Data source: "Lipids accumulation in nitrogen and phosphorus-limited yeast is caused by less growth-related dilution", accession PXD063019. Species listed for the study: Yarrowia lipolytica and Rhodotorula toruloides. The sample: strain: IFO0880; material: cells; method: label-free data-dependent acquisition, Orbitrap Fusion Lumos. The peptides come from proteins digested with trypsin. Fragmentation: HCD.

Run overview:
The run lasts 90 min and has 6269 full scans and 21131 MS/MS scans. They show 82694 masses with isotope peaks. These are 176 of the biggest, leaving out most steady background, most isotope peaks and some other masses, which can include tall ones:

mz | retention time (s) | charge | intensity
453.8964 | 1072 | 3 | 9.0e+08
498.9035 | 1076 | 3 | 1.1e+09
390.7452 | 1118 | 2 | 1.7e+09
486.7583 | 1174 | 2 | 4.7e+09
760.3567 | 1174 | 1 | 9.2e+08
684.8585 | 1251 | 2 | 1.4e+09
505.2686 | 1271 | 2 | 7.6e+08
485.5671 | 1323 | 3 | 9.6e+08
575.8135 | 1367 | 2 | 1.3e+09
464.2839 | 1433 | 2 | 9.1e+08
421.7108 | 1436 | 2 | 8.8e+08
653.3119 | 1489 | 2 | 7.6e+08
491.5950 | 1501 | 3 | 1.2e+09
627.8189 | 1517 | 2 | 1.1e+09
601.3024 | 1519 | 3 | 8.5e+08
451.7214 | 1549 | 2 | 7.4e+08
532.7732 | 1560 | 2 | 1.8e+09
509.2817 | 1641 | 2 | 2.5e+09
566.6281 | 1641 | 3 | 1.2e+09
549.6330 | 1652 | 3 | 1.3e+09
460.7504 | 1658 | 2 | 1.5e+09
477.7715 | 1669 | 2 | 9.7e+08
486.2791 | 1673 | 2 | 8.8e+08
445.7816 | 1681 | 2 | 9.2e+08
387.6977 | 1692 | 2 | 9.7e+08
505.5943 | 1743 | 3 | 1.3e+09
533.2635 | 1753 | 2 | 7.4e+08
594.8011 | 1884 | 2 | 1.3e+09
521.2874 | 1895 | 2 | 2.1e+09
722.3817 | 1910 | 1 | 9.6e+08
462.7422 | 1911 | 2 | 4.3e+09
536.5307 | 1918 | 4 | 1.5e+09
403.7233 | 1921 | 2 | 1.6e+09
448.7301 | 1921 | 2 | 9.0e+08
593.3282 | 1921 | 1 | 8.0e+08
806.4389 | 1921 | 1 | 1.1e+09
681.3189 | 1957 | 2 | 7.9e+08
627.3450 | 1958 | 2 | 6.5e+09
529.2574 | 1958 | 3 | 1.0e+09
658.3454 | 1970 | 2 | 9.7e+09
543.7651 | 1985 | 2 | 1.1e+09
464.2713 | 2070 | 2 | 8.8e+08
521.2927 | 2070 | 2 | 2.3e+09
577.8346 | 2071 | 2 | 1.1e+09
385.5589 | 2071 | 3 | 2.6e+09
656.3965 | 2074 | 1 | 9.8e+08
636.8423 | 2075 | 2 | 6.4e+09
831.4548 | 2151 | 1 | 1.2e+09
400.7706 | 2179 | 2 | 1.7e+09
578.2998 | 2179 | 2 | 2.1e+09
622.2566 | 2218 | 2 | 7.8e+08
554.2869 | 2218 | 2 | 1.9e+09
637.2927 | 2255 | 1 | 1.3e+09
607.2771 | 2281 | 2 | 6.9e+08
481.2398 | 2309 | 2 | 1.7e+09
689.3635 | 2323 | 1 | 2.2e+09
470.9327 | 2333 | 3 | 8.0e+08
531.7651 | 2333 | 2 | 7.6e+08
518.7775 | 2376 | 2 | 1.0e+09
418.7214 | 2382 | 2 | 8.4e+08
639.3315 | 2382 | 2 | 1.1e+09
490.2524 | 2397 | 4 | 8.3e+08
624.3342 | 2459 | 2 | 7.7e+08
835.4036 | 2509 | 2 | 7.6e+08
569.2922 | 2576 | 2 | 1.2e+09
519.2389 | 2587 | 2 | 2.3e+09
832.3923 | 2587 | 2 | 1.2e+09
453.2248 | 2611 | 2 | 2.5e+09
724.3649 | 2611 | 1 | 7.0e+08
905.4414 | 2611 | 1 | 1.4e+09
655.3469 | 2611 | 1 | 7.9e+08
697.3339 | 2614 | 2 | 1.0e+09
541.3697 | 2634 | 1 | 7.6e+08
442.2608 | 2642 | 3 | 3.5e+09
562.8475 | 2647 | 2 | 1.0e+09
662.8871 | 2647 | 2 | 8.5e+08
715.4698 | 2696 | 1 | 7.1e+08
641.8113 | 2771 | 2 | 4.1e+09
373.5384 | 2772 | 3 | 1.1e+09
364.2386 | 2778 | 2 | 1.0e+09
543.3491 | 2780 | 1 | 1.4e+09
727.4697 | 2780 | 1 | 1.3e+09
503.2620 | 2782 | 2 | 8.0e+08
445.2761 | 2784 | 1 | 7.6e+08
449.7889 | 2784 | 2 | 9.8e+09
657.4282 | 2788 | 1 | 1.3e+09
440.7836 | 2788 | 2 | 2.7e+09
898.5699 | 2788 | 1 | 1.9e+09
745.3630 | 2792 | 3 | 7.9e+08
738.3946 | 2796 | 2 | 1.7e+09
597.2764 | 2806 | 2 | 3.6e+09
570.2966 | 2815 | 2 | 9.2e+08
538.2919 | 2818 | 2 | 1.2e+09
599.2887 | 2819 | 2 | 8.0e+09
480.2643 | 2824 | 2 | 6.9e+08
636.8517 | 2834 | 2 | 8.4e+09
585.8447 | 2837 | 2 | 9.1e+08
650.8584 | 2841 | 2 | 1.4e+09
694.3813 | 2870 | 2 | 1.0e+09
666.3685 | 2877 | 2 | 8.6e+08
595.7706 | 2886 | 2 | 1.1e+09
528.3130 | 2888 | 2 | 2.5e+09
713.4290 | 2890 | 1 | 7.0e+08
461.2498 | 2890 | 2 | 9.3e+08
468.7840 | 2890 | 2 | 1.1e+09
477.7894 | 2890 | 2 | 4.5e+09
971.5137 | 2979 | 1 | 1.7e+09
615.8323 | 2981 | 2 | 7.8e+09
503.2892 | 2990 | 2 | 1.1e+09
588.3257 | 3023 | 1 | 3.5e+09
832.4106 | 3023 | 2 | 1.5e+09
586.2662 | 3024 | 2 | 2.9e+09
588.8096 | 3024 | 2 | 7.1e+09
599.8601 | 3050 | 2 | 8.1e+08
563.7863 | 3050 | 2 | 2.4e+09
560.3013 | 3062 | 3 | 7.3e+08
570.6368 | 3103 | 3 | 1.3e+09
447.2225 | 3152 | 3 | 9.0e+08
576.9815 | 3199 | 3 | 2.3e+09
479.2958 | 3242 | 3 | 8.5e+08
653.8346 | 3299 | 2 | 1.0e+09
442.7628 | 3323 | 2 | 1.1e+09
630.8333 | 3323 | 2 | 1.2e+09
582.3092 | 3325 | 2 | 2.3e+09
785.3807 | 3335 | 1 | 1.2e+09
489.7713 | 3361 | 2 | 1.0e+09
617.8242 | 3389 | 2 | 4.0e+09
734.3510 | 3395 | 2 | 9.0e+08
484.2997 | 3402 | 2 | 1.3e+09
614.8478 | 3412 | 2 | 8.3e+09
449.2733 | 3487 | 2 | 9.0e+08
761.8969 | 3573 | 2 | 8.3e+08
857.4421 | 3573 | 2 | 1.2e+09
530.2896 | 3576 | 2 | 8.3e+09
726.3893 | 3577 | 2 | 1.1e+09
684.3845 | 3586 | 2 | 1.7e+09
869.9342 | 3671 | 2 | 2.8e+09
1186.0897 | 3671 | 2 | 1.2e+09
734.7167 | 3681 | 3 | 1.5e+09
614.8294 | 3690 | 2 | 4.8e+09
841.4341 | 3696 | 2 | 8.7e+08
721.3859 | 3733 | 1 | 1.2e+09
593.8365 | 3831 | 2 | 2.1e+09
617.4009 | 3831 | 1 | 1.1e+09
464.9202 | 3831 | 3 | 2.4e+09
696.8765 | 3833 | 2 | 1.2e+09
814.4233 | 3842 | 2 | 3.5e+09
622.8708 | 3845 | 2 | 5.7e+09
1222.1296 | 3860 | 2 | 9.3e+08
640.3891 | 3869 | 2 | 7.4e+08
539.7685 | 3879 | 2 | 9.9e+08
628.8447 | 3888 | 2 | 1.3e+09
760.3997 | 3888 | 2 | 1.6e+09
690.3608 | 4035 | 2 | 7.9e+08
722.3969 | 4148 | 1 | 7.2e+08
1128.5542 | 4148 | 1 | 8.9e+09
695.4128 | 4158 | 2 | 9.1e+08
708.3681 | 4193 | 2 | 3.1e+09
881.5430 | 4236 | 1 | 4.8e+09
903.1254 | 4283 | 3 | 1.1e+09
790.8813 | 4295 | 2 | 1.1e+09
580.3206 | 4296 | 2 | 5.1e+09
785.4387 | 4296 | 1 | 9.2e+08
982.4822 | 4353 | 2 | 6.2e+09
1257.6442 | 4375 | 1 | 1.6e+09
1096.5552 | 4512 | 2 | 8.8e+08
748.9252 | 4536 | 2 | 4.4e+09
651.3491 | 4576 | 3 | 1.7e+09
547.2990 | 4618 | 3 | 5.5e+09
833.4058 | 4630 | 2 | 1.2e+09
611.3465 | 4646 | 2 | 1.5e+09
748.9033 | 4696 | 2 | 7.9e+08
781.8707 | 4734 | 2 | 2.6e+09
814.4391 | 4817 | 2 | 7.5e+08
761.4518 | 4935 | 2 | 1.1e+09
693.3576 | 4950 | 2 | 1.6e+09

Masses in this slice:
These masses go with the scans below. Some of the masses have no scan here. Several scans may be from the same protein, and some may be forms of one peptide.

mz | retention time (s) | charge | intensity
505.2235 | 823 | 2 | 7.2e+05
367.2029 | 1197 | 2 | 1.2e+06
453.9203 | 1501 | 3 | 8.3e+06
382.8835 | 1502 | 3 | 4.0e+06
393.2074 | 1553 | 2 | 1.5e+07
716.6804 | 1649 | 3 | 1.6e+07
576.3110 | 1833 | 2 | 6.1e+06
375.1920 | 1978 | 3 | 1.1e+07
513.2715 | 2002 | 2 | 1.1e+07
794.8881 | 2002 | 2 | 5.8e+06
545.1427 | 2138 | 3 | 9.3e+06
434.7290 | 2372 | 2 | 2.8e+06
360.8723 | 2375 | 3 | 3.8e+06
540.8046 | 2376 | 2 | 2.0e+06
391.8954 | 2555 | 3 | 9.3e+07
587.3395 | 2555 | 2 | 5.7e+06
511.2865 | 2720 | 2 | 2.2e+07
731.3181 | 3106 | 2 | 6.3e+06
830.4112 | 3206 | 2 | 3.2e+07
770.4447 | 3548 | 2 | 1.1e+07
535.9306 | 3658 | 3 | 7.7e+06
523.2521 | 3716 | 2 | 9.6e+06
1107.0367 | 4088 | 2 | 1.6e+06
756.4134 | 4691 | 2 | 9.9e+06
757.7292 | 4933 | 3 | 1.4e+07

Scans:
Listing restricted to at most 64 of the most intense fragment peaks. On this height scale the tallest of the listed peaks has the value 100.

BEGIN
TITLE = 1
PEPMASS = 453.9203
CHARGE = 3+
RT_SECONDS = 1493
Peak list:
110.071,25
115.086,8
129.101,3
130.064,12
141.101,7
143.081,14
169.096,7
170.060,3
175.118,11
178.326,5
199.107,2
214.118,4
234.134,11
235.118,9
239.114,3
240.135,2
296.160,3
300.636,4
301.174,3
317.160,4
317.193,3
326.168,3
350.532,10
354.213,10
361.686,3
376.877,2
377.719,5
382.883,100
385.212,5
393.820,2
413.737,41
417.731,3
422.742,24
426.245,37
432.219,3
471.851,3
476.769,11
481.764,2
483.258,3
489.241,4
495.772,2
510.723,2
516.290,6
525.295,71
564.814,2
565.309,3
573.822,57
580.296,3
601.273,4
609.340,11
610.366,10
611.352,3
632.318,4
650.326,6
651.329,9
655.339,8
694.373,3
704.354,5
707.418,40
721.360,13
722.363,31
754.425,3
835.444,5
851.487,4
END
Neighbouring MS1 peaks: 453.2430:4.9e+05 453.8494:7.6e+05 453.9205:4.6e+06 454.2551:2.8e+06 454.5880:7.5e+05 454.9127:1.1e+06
Leading candidate: AAAPPTPPAAPSRR (prob. 99%)
Source protein: BY PROTMAP: gi|647397374|emb|CDR40350.1| RHTO0S05e02102g1_1 [Rhodosporidium toruloides] (FGENESH: predicted gene_6.453, A0A0K3CGJ1)
Ions assigned: y1 (175.118); y7 (754.425); y7^2 (377.719); y8 (851.487); y8^2 (426.245); y9^2 (476.769); y10^2 (525.295); y11^2 (573.822); y11^3 (382.883); y12^2 (609.340); b2 (143.081); b3 (214.118); y8-NH3^2 (417.731); y10-H2O^2 (516.290); y11-H2O^2 (564.814); y11-NH3^2 (565.309); a2 (115.086); int. AAP (240.135); int. PPT (296.160)

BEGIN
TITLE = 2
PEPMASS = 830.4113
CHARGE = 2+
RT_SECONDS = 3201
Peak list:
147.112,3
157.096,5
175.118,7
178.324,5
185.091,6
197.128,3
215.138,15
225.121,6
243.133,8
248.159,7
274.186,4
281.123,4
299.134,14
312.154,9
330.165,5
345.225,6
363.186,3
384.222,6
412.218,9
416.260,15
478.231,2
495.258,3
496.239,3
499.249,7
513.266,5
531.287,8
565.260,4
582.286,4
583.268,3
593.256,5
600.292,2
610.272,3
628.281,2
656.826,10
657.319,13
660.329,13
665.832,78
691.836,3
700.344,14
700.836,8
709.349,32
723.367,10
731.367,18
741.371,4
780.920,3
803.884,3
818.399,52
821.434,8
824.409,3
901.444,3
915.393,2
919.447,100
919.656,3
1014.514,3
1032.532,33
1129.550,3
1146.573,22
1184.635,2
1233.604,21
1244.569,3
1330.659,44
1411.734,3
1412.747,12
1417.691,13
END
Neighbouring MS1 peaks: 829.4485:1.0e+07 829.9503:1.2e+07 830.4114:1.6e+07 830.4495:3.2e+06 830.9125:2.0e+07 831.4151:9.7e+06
Leading candidate: ELSPSNITSAEDAAVR (prob. 50%); else ELSPSNLTSAEDAAVR (prob. 50%)
Leucine and isoleucine cannot be told apart here.
Source protein: General negative regulator of transcription subunit 1 (AAT19DRAFT_13623, A0A2T0AC32)
Ions assigned for the first candidate: y1 (175.118); y2 (274.186); y3 (345.225); y4 (416.260); y5 (531.287); y6 (660.329); y7 (731.367); y8 (818.399); y9 (919.447); y10 (1032.532); y11 (1146.573); y12 (1233.604); y13 (1330.659); y13^2 (665.832); y14 (1417.691); y14^2 (709.349); b2 (243.133); b3 (330.165); b7 (741.371); b12 (1244.569); y9-H2O (901.444); y10-H2O (1014.514); y13-H2O^2 (656.826); y13-NH3^2 (657.319); y14-H2O^2 (700.344); y14-NH3^2 (700.836); b2-H2O (225.121); b3-H2O (312.154); b5-H2O (496.239); b7-H2O (723.367); b8-H2O (824.409); a2 (215.138); int. SP-CO (157.096); int. SP (185.091); int. PSN-H2O (281.123); int. PSN (299.134); int. PSNI (412.218); int. PSNIT (513.266)

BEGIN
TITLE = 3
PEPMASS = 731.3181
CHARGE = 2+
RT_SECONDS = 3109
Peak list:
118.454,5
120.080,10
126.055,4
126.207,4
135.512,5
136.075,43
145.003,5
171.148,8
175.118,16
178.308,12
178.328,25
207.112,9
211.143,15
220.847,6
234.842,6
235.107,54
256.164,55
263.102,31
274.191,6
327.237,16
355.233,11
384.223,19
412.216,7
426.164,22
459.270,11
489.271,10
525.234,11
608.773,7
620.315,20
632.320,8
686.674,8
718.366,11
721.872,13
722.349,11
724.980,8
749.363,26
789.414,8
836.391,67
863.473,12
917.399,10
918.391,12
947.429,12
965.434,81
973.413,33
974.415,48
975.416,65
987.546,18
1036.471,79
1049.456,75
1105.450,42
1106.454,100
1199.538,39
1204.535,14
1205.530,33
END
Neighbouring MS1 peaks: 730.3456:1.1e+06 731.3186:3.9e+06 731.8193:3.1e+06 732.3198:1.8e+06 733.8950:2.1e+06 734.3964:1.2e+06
Leading candidate: DFYAESEMNVTR (prob. 99%)
Source protein: General negative regulator of transcription subunit 1 (AAT19DRAFT_13623, A0A2T0AC32)
Ions assigned: y1 (175.118); y4 (489.271); y5 (620.315); y6 (749.363); y7 (836.391); y8 (965.434); y9 (1036.471); y10 (1199.538); b2 (263.102); b3 (426.164); y8-H2O (947.429); a2 (235.107); imm. F (120.080); imm. Y (136.075)
Probably mixed in: VGVVMGGC(nem)GDNAVR/2 at m/z 729.84, with b3 (256.164); b4 (355.233); y4 (459.270); y9 (973.413)

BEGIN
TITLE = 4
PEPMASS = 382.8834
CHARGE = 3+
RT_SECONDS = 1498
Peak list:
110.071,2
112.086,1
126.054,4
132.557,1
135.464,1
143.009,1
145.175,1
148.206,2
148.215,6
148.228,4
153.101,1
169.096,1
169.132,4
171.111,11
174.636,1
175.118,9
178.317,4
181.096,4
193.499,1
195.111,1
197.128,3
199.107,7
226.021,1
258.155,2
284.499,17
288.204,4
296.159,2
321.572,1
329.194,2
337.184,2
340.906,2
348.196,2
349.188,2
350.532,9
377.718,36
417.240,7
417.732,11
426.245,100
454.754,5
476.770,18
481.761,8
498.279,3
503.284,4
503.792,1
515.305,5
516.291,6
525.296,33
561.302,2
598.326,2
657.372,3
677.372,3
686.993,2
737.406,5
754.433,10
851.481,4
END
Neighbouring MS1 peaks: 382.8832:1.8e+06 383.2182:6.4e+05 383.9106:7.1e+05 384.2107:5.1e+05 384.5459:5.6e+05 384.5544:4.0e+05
Compared with scan 1, this peptide measures about 213.11 Da lighter. The two peak together, so the shorter may have broken off the longer in the ion source. Shared peaks include that scan's y1, y7, y7^2, y8, y8^2, y9^2 and y10^2.
Leading candidate: PPTPPAAPSRR (prob. 99%)
Source protein: BY PROTMAP: gi|647397374|emb|CDR40350.1| RHTO0S05e02102g1_1 [Rhodosporidium toruloides] (FGENESH: predicted gene_6.453, A0A0K3CGJ1)
Ions assigned: y1 (175.118); y4 (515.305); y4^2 (258.155); y6 (657.372); y6^2 (329.194); y7 (754.433); y7^2 (377.718); y8 (851.481); y8^2 (426.245); y8^3 (284.499); y9^2 (476.770); y10^2 (525.296); y10^3 (350.532); b2 (195.111); b3 (296.159); b6 (561.302); y4-NH3 (498.279); y7-NH3 (737.406); y8-H2O^2 (417.240); y8-NH3^2 (417.732); y10-H2O^2 (516.291); int. PA (169.096); int. PT-CO (171.111); int. PT-H2O (181.096); int. PT (199.107); int. PPAA (337.184); imm. R-NH3 (112.086)

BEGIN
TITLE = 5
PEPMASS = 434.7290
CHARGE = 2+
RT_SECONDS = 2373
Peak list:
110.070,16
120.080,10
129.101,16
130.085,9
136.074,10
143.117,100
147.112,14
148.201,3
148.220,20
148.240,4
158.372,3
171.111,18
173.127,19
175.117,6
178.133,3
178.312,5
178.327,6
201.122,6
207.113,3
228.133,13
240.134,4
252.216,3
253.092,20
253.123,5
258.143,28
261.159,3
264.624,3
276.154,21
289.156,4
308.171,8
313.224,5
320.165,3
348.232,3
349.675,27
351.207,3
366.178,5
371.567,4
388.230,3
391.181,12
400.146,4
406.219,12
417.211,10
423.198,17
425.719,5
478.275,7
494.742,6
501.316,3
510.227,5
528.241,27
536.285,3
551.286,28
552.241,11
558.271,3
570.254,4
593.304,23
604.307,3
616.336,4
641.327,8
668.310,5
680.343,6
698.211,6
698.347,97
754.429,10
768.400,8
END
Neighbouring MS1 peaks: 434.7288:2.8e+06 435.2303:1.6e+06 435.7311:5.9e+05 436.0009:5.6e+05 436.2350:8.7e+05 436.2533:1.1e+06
Leading candidate: GLGLHDEK (prob. 99%)
Source protein: diphthine methyl ester synthase (AAT19DRAFT_16505, A0A2T0A3K4)
Ions assigned: y1 (147.112); y2 (276.154); y3 (391.181); y4 (528.241); y4^2 (264.624); y5 (641.327); y6 (698.347); y6^2 (349.675); y7^2 (406.219); b2 (171.111); b3 (228.133); b5 (478.275); b6 (593.304); y1-H2O (129.101); y1-NH3 (130.085); y2-H2O (258.143); y4-H2O (510.227); y6-H2O (680.343); a2 (143.117); precursor-H2O^2 (425.719); int. HD (253.092); int. GLH (308.171); int. LHD (366.178); int. GLHD (423.198); imm. H (110.070)

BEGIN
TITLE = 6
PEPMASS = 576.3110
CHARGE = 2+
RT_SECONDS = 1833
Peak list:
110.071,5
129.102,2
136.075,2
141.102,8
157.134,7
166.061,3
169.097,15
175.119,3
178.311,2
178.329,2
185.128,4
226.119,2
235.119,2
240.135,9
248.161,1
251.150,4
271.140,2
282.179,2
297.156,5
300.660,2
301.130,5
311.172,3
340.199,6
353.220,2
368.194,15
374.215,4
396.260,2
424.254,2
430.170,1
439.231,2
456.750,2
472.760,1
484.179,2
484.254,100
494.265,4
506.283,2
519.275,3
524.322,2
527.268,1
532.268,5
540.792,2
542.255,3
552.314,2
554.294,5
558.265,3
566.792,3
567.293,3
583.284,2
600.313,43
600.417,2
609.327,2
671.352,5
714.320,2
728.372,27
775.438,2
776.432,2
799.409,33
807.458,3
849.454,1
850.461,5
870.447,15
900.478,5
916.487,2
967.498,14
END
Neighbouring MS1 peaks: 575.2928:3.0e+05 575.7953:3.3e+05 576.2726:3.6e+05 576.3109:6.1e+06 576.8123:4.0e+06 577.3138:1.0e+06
Leading candidate: ALPAAGAPGEAAR (prob. 99%)
Source protein: General negative regulator of transcription subunit 1 (AAT19DRAFT_13623, A0A2T0AC32)
Ions assigned: y1 (175.119); y6 (600.313); y6^2 (300.660); y7 (671.352); y8 (728.372); y9 (799.409); y10 (870.447); y11 (967.498); y11^2 (484.254); y12^2 (540.792); b2 (185.128); b3 (282.179); b4 (353.220); b5 (424.254); b7 (552.314); y6-NH3 (583.284); a2 (157.134); a5 (396.260); a7 (524.322); int. PA-CO (141.102); int. PA (169.097); int. GAP (226.119); int. PAA (240.135); int. AAGA (271.140); int. PAAG (297.156); int. PAAGA (368.194)

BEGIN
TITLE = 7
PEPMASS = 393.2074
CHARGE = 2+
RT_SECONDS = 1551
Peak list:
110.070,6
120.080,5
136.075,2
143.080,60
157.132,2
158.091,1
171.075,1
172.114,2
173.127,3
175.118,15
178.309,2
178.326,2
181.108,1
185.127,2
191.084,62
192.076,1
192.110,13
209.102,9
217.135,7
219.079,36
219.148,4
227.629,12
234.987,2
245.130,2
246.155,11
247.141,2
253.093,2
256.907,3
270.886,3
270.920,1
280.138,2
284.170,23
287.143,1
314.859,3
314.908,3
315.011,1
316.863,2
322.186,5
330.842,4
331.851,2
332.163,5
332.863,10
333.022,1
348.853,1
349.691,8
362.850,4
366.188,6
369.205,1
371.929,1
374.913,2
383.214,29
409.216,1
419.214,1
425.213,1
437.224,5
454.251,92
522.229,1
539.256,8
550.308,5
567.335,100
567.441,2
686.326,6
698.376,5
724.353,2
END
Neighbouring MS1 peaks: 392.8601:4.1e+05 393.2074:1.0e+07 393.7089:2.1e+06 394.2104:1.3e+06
Leading candidate: SMIAHAR (prob. 99%)
Source protein: General negative regulator of transcription subunit 1 (AAT19DRAFT_13623, A0A2T0AC32)
Ions assigned: y1 (175.118); y2 (246.155); y3 (383.214); y4 (454.251); y4^2 (227.629); y5 (567.335); y5^2 (284.170); y6 (698.376); y6^2 (349.691); b2 (219.079); b3 (332.163); y1-NH3 (158.091); y3-NH3 (366.188); y4-NH3 (437.224); y5-NH3 (550.308); a2 (191.084); int. IA-CO (157.132); int. AH-CO (181.108); int. IA (185.127); int. AH (209.102); int. MI-CO (217.135); int. MI (245.130); int. AHA (280.138); int. IAH (322.186); imm. H (110.070)

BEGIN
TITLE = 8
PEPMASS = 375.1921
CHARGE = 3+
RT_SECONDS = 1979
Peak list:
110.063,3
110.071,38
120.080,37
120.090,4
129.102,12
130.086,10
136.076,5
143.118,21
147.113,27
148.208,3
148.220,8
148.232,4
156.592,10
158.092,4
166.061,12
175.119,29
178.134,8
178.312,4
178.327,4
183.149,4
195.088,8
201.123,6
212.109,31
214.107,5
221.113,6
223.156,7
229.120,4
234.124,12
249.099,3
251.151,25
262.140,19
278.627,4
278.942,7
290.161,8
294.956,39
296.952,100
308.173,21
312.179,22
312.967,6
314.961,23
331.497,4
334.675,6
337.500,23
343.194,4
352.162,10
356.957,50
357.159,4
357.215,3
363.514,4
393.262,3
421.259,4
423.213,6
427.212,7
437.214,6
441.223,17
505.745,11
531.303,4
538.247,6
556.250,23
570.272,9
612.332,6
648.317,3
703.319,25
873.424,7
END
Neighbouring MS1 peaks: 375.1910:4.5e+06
Leading candidate: LHGLFDEHR (prob. 99%)
Source protein: General negative regulator of transcription subunit 1 (AAT19DRAFT_13623, A0A2T0AC32)
Ions assigned: y1 (175.119); y2 (312.179); y2^2 (156.592); y3 (441.223); y3^2 (221.113); y4 (556.250); y4^2 (278.627); y5 (703.319); y5^2 (352.162); y7 (873.424); y7^2 (437.214); y8^2 (505.745); y8^3 (337.500); b2 (251.151); b3 (308.173); b4 (421.259); y1-NH3 (158.092); y3-H2O (423.213); y3-H2O^2 (212.109); b3-H2O (290.161); a2 (223.156); a4 (393.262); int. HG (195.088); imm. H (110.071); imm. F (120.080)

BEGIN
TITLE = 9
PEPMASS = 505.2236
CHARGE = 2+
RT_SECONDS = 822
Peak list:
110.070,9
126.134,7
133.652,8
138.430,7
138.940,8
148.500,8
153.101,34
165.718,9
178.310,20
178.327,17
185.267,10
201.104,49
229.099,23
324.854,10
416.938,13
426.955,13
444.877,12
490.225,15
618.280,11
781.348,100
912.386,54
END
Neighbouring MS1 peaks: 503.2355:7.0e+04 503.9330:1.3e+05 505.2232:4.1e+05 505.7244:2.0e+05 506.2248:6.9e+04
Leading candidate: PMYQNGGDK (prob. 99%)
Source protein: RHTO0S02e06788g1_1 (RHTO0S_02e06788g, A0A061AI23)
Ions assigned: y5 (490.225); y6 (618.280); y7 (781.348); y8 (912.386); b2 (229.099); a2 (201.104)

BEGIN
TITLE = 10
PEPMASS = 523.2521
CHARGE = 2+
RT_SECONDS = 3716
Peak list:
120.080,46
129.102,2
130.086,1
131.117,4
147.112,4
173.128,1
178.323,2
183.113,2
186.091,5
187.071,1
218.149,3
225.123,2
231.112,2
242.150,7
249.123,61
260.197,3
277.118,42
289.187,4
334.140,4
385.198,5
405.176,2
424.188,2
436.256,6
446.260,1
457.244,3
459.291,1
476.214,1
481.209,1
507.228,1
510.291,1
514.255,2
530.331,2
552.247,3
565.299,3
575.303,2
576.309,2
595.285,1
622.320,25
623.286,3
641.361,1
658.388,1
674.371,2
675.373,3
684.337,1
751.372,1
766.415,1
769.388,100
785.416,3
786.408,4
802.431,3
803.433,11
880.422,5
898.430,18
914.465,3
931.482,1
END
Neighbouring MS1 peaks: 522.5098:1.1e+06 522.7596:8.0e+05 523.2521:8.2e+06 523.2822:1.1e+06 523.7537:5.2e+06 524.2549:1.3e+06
Leading candidate: FEFGEFAAK (prob. 99%)
Source protein: Carbon-nitrogen hydrolase (AAT19DRAFT_11510, A0A2S9ZWZ9)
Ions assigned: y1 (147.112); y2 (218.149); y3 (289.187); y4 (436.256); y5 (565.299); y6 (622.320); y7 (769.388); y7^2 (385.198); y8 (898.430); b2 (277.118); b3 (424.188); b4 (481.209); y1-H2O (129.102); y1-NH3 (130.086); y7-H2O (751.372); y8-H2O (880.422); a2 (249.123); int. GE (187.071); int. EFG (334.140); int. GEFA (405.176); imm. F (120.080)

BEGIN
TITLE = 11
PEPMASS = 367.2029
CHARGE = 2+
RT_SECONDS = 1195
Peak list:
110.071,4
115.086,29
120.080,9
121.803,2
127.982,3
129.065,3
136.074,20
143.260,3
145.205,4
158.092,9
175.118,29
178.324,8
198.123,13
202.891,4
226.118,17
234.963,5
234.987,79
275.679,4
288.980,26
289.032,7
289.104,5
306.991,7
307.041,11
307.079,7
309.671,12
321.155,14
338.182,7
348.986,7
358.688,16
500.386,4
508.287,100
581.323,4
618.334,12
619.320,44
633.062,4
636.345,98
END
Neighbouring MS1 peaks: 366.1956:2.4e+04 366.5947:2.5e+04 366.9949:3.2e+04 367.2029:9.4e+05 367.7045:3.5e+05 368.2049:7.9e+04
Leading candidate: unidentified

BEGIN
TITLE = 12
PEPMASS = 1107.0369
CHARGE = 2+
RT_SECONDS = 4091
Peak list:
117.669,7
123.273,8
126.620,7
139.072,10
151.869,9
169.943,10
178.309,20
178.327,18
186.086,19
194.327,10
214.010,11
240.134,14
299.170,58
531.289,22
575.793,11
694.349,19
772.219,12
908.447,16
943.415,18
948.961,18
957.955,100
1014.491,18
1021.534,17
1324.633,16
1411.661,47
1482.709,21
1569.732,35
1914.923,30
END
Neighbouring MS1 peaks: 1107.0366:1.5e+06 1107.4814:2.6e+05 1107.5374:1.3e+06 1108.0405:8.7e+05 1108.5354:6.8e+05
Leading candidate: NALPTFSASSTDLDVYGQQAK (prob. 99%)
Source protein: Sip1/TFIP11 interacting protein (FGENESH: predicted gene_1.662, A0A0K3CCD7)
Ions assigned: y5 (531.289); y6 (694.349); y8 (908.447); y9 (1021.534); y12 (1324.633); y13 (1411.661); y14 (1482.709); y15 (1569.732); y18 (1914.923); y18^2 (957.955); y19^2 (1014.491); b2 (186.086); b3 (299.170); y18-H2O^2 (948.961)

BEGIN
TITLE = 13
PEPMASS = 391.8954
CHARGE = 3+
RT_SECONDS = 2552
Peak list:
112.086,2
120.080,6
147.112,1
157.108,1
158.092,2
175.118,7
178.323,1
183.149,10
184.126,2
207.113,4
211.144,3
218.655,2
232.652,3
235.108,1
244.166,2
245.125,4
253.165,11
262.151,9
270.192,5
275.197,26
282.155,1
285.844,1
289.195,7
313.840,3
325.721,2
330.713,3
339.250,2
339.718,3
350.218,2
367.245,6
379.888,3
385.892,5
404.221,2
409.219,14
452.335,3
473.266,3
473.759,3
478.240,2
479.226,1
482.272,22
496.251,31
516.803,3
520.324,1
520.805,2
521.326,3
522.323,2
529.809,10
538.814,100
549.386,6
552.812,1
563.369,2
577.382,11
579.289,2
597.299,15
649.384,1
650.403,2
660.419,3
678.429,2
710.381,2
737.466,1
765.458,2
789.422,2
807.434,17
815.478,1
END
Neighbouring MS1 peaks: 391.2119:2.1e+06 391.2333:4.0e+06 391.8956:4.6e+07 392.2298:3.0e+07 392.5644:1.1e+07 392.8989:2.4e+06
Leading candidate: PLRPLTSFSR (prob. 99%)
Source protein: BY PROTMAP: gi|472586646|gb|EMS24165.1| arrestin/PY protein 1 [Rhodosporidium toruloides NP11] gi|647398058|emb|CDR41665.1| RHTO0S06e03994g1_1 [Rhodosporidium toruloides] (FGENESH: predicted gene_3.343, A0A0K3CFP9)
Ions assigned: y1 (175.118); y2 (262.151); y3 (409.219); y4 (496.251); y5 (597.299); y6 (710.381); y7 (807.434); y7^2 (404.221); y8^2 (482.272); y9^2 (538.814); b2 (211.144); b3 (367.245); b3^2 (184.126); b4^2 (232.652); b5 (577.382); b5^2 (289.195); b6 (678.429); b6^2 (339.718); b7 (765.458); y1-H2O (157.108); y1-NH3 (158.092); y2-NH3 (245.125); y4-H2O (478.240); y4-NH3 (479.226); y5-H2O (579.289); y7-H2O (789.422); y8-H2O^2 (473.266); y8-NH3^2 (473.759); y9-H2O^2 (529.809); b3-NH3 (350.218); b6-H2O (660.419); b6-H2O^2 (330.713); a2 (183.149); a3 (339.250); a5 (549.386); a7 (737.466); precursor-H2O^3 (385.892); int. SF-CO (207.113); int. SF (235.108); int. LR (270.192); imm. R-NH3 (112.086); imm. F (120.080)

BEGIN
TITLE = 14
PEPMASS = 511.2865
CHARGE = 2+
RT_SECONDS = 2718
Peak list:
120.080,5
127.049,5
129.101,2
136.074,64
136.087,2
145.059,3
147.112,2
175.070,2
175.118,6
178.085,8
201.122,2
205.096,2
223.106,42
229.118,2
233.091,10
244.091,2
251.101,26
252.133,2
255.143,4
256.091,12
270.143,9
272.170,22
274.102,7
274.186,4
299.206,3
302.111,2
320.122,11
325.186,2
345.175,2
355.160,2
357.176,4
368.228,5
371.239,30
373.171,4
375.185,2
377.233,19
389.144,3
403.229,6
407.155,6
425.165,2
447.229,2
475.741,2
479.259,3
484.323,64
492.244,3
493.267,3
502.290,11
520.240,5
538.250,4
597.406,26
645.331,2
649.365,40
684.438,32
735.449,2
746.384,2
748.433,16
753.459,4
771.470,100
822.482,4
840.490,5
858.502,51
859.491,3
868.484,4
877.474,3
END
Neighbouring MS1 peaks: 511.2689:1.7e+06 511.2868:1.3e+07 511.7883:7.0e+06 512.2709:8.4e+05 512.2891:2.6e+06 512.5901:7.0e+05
Leading candidate: YSSSLIVPR (prob. 99%)
Source protein: O-methyltransferase-domain containing protein (AAT19DRAFT_13444, A0A2T0AEK2)
Ions assigned: y1 (175.118); y2 (272.170); y3 (371.239); y4 (484.323); y5 (597.406); y5^2 (299.206); y6 (684.438); y7 (771.470); y8 (858.502); b2 (251.101); b4 (425.165); b5 (538.250); y2-NH3 (255.143); y7-H2O (753.459); y7-H2O^2 (377.233); y8-H2O (840.490); b2-H2O (233.091); b3-H2O (320.122); b4-H2O (407.155); b5-H2O (520.240); a2 (223.106); int. SS (175.070); int. SL (201.122); int. SSSL (375.185); imm. Y (136.074)
Probably mixed in: GSEVFVEVR/2 at m/z 511.27, with b2 (145.059); b3 (274.102); y2 (274.186); b4 (373.171); y3 (403.229); y5 (649.365); y6 (748.433); y7 (877.474)

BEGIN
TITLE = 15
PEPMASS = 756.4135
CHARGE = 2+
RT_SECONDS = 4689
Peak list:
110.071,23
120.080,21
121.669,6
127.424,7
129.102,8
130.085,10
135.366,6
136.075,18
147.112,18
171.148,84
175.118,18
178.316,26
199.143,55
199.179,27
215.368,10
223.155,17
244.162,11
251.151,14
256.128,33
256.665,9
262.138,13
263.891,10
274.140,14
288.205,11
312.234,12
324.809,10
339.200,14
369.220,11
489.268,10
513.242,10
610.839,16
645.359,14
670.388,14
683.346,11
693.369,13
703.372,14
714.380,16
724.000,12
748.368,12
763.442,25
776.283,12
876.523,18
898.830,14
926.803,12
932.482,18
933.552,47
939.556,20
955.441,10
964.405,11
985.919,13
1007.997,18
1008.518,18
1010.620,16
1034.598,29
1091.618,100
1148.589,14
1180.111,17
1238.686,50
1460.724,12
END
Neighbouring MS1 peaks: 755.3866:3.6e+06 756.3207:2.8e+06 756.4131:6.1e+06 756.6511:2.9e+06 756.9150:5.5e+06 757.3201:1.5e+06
Leading candidate: SSVFGTGLNYVVLR (prob. 99%)
Source protein: Terpene cyclase/mutase family member (FGENESH: predicted gene_1.780, A0A0K3C5H0)
Ions assigned: y1 (175.118); y2 (288.205); y6 (763.442); y7 (876.523); y8 (933.552); y9 (1034.598); y10 (1091.618); y11 (1238.686); b3 (274.140); y11-H2O^2 (610.839); b3-H2O (256.128); imm. F (120.080); imm. Y (136.075)

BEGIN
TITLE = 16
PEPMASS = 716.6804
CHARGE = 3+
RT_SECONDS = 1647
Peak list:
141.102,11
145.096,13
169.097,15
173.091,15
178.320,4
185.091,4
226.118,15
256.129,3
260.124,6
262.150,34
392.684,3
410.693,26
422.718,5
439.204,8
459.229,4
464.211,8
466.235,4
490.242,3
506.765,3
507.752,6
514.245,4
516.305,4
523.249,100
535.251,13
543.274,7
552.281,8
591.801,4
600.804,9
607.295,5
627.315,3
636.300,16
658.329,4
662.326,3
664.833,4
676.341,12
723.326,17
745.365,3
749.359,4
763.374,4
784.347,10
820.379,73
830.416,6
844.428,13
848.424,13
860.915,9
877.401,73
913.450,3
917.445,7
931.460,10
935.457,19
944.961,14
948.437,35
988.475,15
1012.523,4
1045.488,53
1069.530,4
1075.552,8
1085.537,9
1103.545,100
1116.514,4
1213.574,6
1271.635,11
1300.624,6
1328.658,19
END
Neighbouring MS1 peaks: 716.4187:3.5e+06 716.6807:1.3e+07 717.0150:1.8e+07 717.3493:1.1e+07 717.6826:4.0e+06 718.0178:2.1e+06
Leading candidate: TASPAPHSVSPAPAGPSTASDSR (prob. 99%)
Source protein: Sip1/TFIP11 interacting protein (FGENESH: predicted gene_1.662, A0A0K3CCD7)
Ions assigned: y2 (262.150); y4 (464.211); y5 (535.251); y6 (636.300); y7 (723.326); y8 (820.379); y8^2 (410.693); y9 (877.401); y9^2 (439.204); y10 (948.437); y11 (1045.488); y11^2 (523.249); y13 (1213.574); y13^2 (607.295); y14 (1300.624); y18^2 (860.915); y20^2 (944.961); y21^2 (988.475); b2 (173.091); b3 (260.124); b7 (662.326); b8 (749.359); b9 (848.424); b10 (935.457); b12 (1103.545); b12^2 (552.281); b13^2 (600.804); b14 (1271.635); b15 (1328.658); b15^2 (664.833); y11-H2O^2 (514.245); b9-H2O (830.416); b10-H2O (917.445); b10-H2O^2 (459.229); b11-H2O^2 (507.752); b12-H2O (1085.537); b12-H2O^2 (543.274); b13-H2O^2 (591.801); b14-H2O^2 (627.315); a2 (145.096); a12 (1075.552); int. PA-CO (141.102); int. PA (169.097); int. SP (185.091); int. PAG (226.118); int. ASP (256.129); int. PAPHS (490.242)

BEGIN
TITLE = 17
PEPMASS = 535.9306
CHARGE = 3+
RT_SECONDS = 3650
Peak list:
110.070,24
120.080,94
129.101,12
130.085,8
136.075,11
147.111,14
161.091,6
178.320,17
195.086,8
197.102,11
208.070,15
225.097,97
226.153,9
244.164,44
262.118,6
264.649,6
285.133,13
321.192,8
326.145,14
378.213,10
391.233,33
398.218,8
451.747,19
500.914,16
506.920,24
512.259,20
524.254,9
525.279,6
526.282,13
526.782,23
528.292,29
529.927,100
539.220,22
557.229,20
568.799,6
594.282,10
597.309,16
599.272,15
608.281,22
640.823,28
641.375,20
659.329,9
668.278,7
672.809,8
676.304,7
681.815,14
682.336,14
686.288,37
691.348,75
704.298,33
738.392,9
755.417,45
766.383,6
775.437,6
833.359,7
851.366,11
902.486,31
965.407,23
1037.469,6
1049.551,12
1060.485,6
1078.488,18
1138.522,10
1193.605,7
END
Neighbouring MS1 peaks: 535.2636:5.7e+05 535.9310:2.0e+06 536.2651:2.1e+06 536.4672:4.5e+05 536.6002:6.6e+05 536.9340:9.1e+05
Leading candidate: SHTSGSFFNLHFPK (prob. 99%)
Source protein: BY PROTMAP: gi|472586646|gb|EMS24165.1| arrestin/PY protein 1 [Rhodosporidium toruloides NP11] gi|647398058|emb|CDR41665.1| RHTO0S06e03994g1_1 [Rhodosporidium toruloides] (FGENESH: predicted gene_3.343, A0A0K3CFP9)
Ions assigned: y1 (147.111); y2 (244.164); y3 (391.233); y4 (528.292); y4^2 (264.649); y5 (641.375); y5^2 (321.192); y6 (755.417); y6^2 (378.213); y7 (902.486); y7^2 (451.747); y8 (1049.551); y8^2 (525.279); y9^2 (568.799); y10 (1193.605); y10^2 (597.309); y11^2 (640.823); y12^2 (691.348); y13^3 (506.920); b2 (225.097); b3 (326.145); b6 (557.229); b7 (704.298); b8 (851.366); b9 (965.407); b10 (1078.488); b11^2 (608.281); b12^2 (681.815); y1-H2O (129.101); y1-NH3 (130.085); y2-H2O (226.153); y6-NH3 (738.392); y12-H2O^2 (682.336); b6-H2O (539.220); b7-H2O (686.288); b8-H2O (833.359); b10-H2O (1060.485); b11-H2O^2 (599.272); b12-H2O^2 (672.809); a2 (197.102); a7 (676.304); precursor-H2O^3 (529.927); int. FN (262.118); int. HF (285.133); int. LHF (398.218); int. FNLH (512.259); imm. H (110.070); imm. F (120.080)

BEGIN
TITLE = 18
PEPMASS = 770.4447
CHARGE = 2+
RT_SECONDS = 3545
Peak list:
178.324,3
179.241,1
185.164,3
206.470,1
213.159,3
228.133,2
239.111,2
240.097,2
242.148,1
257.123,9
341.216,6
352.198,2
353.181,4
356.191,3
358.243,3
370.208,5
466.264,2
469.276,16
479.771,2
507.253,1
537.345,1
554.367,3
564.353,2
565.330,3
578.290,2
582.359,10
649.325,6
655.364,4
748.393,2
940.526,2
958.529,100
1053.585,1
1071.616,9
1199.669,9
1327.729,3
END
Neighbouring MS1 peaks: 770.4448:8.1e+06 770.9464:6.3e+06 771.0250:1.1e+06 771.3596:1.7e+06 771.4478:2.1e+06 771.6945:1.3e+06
Leading candidate: IVQQIPLVAASSASR (prob. 99%)
Source protein: General negative regulator of transcription subunit 1 (AAT19DRAFT_13623, A0A2T0AC32)
Ions assigned: y5 (507.253); y6 (578.290); y7 (649.325); y8 (748.393); y10 (958.529); y10^2 (479.771); y11 (1071.616); y12 (1199.669); y13 (1327.729); b2 (213.159); b3 (341.216); b4 (469.276); b5 (582.359); y10-H2O (940.526); y13-H2O^2 (655.364); b5-H2O (564.353); b5-NH3 (565.330); a2 (185.164); a5 (554.367); int. VQ (228.133); int. QI (242.148); int. QQ (257.123); int. VQQ (356.191); int. QQI (370.208)

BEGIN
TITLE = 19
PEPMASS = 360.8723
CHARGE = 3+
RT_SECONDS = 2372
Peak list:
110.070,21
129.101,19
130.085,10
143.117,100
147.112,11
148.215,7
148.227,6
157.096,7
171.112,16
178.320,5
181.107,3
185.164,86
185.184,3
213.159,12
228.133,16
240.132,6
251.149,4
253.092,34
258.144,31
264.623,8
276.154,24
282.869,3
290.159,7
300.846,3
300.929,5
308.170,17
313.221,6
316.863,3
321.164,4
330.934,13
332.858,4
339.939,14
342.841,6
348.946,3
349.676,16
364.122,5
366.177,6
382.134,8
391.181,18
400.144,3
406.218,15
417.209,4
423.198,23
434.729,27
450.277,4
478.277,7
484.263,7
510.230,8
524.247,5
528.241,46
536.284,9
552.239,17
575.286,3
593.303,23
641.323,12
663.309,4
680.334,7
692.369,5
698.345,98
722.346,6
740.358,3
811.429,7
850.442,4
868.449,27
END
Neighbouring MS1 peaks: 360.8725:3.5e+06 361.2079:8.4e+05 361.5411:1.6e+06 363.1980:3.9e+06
Against scan 5, this peptide measures about 212.15 Da heavier. Shared peaks include that scan's y2, y3, y4, y4^2, y5, y6, y6^2 and y7^2.
Leading candidate: LVGLGLHDEK (prob. 99%)
Source protein: diphthine methyl ester synthase (AAT19DRAFT_16505, A0A2T0A3K4)
Ions assigned: y1 (147.112); y2 (276.154); y3 (391.181); y4 (528.241); y4^2 (264.623); y5 (641.323); y5^2 (321.164); y6 (698.345); y6^2 (349.676); y7 (811.429); y7^2 (406.218); y8 (868.449); y8^2 (434.729); y9^2 (484.263); b2 (213.159); y1-H2O (129.101); y1-NH3 (130.085); y2-H2O (258.144); y4-H2O (510.230); y6-H2O (680.334); y8-H2O (850.442); a2 (185.164); int. GL-CO (143.117); int. VG (157.096); int. GL (171.112); int. GLG (228.133); int. LH (251.149); int. HD (253.092); int. GLH (308.170); int. HDE-H2O (364.122); int. LHD (366.177); int. HDE (382.134); int. GLHD (423.198); imm. H (110.070)

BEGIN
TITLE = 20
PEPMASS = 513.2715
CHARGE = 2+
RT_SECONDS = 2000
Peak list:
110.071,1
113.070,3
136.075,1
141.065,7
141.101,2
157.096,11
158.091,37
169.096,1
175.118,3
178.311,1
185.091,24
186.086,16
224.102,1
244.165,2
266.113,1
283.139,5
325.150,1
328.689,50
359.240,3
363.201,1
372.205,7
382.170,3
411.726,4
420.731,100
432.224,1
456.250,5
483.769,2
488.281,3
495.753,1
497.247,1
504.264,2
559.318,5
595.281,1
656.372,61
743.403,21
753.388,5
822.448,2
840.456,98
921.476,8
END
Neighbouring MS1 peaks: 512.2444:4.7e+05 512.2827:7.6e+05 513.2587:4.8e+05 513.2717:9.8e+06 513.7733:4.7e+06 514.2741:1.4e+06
Leading candidate: NAPSPAEALR (prob. 99%)
Source protein: BY PROTMAP: gi|647397374|emb|CDR40350.1| RHTO0S05e02102g1_1 [Rhodosporidium toruloides] (FGENESH: predicted gene_6.453, A0A0K3CGJ1)
Ions assigned: y1 (175.118); y3 (359.240); y4 (488.281); y5 (559.318); y6 (656.372); y6^2 (328.689); y7 (743.403); y7^2 (372.205); y8 (840.456); y8^2 (420.731); y9^2 (456.250); b2 (186.086); b3 (283.139); y7-H2O^2 (363.201); y8-H2O (822.448); y8-H2O^2 (411.726); b3-NH3 (266.113); a2 (158.091); precursor-H2O^2 (504.264); int. AP-CO (141.101); int. PS-CO (157.096); int. AP (169.096); int. PS (185.091)

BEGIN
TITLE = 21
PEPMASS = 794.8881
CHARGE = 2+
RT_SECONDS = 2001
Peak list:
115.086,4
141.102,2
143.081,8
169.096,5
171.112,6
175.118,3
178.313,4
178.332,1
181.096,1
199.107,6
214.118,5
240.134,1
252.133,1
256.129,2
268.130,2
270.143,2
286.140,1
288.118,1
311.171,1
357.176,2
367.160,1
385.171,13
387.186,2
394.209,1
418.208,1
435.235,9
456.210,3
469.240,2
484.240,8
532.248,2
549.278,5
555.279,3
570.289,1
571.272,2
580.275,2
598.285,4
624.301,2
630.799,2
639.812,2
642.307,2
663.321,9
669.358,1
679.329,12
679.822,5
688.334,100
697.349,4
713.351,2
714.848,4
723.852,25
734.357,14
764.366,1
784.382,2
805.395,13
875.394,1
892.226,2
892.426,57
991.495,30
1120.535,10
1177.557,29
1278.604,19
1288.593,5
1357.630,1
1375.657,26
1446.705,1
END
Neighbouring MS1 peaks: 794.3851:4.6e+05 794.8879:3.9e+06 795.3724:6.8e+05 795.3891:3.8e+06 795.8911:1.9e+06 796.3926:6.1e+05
Leading candidate: AAAPTGEVSAANNPYR (prob. 99%)
Source protein: BY PROTMAP: gi|647397374|emb|CDR40350.1| RHTO0S05e02102g1_1 [Rhodosporidium toruloides] (FGENESH: predicted gene_6.453, A0A0K3CGJ1)
Ions assigned: y1 (175.118); y3 (435.235); y4 (549.278); y5 (663.321); y6 (734.357); y7 (805.395); y8 (892.426); y9 (991.495); y10 (1120.535); y11 (1177.557); y12 (1278.604); y12^2 (639.812); y13 (1375.657); y13^2 (688.334); y14 (1446.705); y14^2 (723.852); b2 (143.081); b3 (214.118); b4 (311.171); b6 (469.240); b7 (598.285); b8 (697.349); b9 (784.382); y3-NH3 (418.208); y4-NH3 (532.248); y8-NH3 (875.394); y12-H2O^2 (630.799); y13-NH3^2 (679.822); y14-H2O^2 (714.848); b5-H2O (394.209); b7-H2O (580.275); a2 (115.086); a7 (570.289); a8 (669.358); int. AP-CO (141.102); int. AP (169.096); int. PT-CO (171.112); int. PT-H2O (181.096); int. PT (199.107); int. AAP (240.134); int. APT-H2O (252.133); int. PTG (256.129); int. GEV-H2O (268.130); int. APT (270.143); int. GEV (286.140); int. TGE (288.118); int. PTGE (385.171); int. TGEV (387.186); int. PTGEV (484.240); int. PTGEVS (571.272)

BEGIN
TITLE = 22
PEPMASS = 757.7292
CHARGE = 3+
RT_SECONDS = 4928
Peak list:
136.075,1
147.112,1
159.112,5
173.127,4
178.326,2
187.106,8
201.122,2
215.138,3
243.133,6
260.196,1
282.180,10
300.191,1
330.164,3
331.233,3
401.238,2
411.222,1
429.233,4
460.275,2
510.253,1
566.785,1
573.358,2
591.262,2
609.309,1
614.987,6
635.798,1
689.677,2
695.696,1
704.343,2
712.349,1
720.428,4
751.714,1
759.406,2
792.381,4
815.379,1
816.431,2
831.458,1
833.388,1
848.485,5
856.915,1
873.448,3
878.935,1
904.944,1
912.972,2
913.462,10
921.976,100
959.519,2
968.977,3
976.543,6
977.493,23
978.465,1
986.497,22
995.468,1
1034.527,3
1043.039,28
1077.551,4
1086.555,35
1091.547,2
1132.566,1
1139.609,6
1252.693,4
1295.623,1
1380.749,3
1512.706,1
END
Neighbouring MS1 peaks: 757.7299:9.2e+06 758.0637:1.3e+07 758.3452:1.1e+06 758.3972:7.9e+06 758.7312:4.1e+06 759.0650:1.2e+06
Leading candidate: VSIEPNNHQLYQQFLEALK (prob. 99%)
Source protein: General negative regulator of transcription subunit 1 (AAT19DRAFT_13623, A0A2T0AC32)
Ions assigned: y1 (147.112); y2 (260.196); y3 (331.233); y4 (460.275); y5 (573.358); y6 (720.428); y7 (848.485); y8 (976.543); y9 (1139.609); y10 (1252.693); y11 (1380.749); y12^2 (759.406); y13^2 (816.431); y14^2 (873.448); y15^2 (921.976); y16^2 (986.497); y17^2 (1043.039); y17^3 (695.696); y18^2 (1086.555); b2 (187.106); b3 (300.191); b4 (429.233); b10 (1132.566); b10^2 (566.785); b11 (1295.623); b12^2 (712.349); y7-NH3 (831.458); y8-NH3 (959.519); y15-H2O^2 (912.972); y15-NH3^2 (913.462); y16-H2O^2 (977.493); y17-NH3^2 (1034.527); y18-H2O^2 (1077.551); b3-H2O (282.180); b4-H2O (411.222); a2 (159.112); a4 (401.238); int. SI-CO (173.127); int. SI (201.122); int. IE-CO (215.138); int. IE (243.133); int. SIE (330.164); int. PNNHQ (591.262); int. PNNHQL (704.343); imm. Y (136.075)

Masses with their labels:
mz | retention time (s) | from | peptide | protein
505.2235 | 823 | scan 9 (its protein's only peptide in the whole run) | PMYQNGGDK | RHTO0S02e06788g1_1 (A0A061AI23) (rests on one peptide)
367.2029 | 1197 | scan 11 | unknown | -
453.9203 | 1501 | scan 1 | AAAPPTPPAAPSRR | BY PROTMAP: gi|647397374|emb|CDR40350.1| RHTO0S05e02102g1_1 [Rhodosporidium toruloides] (A0A0K3CGJ1)
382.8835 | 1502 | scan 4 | PPTPPAAPSRR | BY PROTMAP: gi|647397374|emb|CDR40350.1| RHTO0S05e02102g1_1 [Rhodosporidium toruloides] (A0A0K3CGJ1)
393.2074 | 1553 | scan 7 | SMIAHAR | General negative regulator of transcription subunit 1 (A0A2T0AC32)
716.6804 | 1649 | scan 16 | TASPAPHSVSPAPAGPSTASDSR | Sip1/TFIP11 interacting protein (A0A0K3CCD7)
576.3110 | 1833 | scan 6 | ALPAAGAPGEAAR | General negative regulator of transcription subunit 1 (A0A2T0AC32)
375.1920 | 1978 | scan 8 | LHGLFDEHR | General negative regulator of transcription subunit 1 (A0A2T0AC32)
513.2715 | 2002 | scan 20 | NAPSPAEALR | BY PROTMAP: gi|647397374|emb|CDR40350.1| RHTO0S05e02102g1_1 [Rhodosporidium toruloides] (A0A0K3CGJ1)
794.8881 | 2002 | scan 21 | AAAPTGEVSAANNPYR | BY PROTMAP: gi|647397374|emb|CDR40350.1| RHTO0S05e02102g1_1 [Rhodosporidium toruloides] (A0A0K3CGJ1)
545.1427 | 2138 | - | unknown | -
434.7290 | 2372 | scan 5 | GLGLHDEK | diphthine methyl ester synthase (A0A2T0A3K4)
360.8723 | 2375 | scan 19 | LVGLGLHDEK | diphthine methyl ester synthase (A0A2T0A3K4)
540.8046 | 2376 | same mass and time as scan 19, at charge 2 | LVGLGLHDEK | diphthine methyl ester synthase (A0A2T0A3K4)
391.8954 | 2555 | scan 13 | PLRPLTSFSR | BY PROTMAP: gi|472586646|gb|EMS24165.1| arrestin/PY protein 1 [Rhodosporidium toruloides NP11] gi|647398058|emb|CDR41665.1| RHTO0S06e03994g1_1 [Rhodosporidium toruloides] (A0A0K3CFP9)
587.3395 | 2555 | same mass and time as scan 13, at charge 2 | PLRPLTSFSR | BY PROTMAP: gi|472586646|gb|EMS24165.1| arrestin/PY protein 1 [Rhodosporidium toruloides NP11] gi|647398058|emb|CDR41665.1| RHTO0S06e03994g1_1 [Rhodosporidium toruloides] (A0A0K3CFP9)
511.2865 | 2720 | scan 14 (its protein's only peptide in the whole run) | YSSSLIVPR | O-methyltransferase-domain containing protein (A0A2T0AEK2) (rests on one peptide)
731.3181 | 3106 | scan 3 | DFYAESEMNVTR | General negative regulator of transcription subunit 1 (A0A2T0AC32)
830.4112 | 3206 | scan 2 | ELSPSNITSAEDAAVR (I or L uncertain) | General negative regulator of transcription subunit 1 (A0A2T0AC32)
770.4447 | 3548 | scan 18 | IVQQIPLVAASSASR | General negative regulator of transcription subunit 1 (A0A2T0AC32)
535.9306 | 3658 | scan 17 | SHTSGSFFNLHFPK | BY PROTMAP: gi|472586646|gb|EMS24165.1| arrestin/PY protein 1 [Rhodosporidium toruloides NP11] gi|647398058|emb|CDR41665.1| RHTO0S06e03994g1_1 [Rhodosporidium toruloides] (A0A0K3CFP9)
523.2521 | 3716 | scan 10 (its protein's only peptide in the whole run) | FEFGEFAAK | Carbon-nitrogen hydrolase (A0A2S9ZWZ9) (rests on one peptide)
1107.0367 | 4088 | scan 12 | NALPTFSASSTDLDVYGQQAK | Sip1/TFIP11 interacting protein (A0A0K3CCD7)
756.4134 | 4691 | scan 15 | SSVFGTGLNYVVLR | Terpene cyclase/mutase family member (A0A0K3C5H0)
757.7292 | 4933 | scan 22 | VSIEPNNHQLYQQFLEALK | General negative regulator of transcription subunit 1 (A0A2T0AC32)

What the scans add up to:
- Scans 1, 4, 20 and 21: 4 peptides of BY PROTMAP: gi|647397374|emb|CDR40350.1| RHTO0S05e02102g1_1 [Rhodosporidium toruloides] (FGENESH: predicted gene_6.453, A0A0K3CGJ1). These scans cover residues 293-306, 375-384 and 796-811 of its 1298 residues.
- Scans 2, 3, 6, 7, 8, 18 and 22: 7 peptides of General negative regulator of transcription subunit 1 (AAT19DRAFT_13623, A0A2T0AC32). These scans cover residues 315-326, 519-527, 718-736, 958-970, 1091-1097, 1290-1304 and 1458-1473 of its 2001 residues.
- Scans 5 and 19: 2 peptides of diphthine methyl ester synthase (AAT19DRAFT_16505, A0A2T0A3K4). These scans cover residues 4-13 of its 302 residues.
- Scans 12 and 16: 2 peptides of Sip1/TFIP11 interacting protein (FGENESH: predicted gene_1.662, A0A0K3CCD7). These scans cover residues 332-354 and 706-726 of its 1124 residues.
- Scans 13 and 17: 2 peptides of BY PROTMAP: gi|472586646|gb|EMS24165.1| arrestin/PY protein 1 [Rhodosporidium toruloides NP11] gi|647398058|emb|CDR41665.1| RHTO0S06e03994g1_1 [Rhodosporidium toruloides] (FGENESH: predicted gene_3.343, A0A0K3CFP9). These scans cover residues 637-660 of its 915 residues.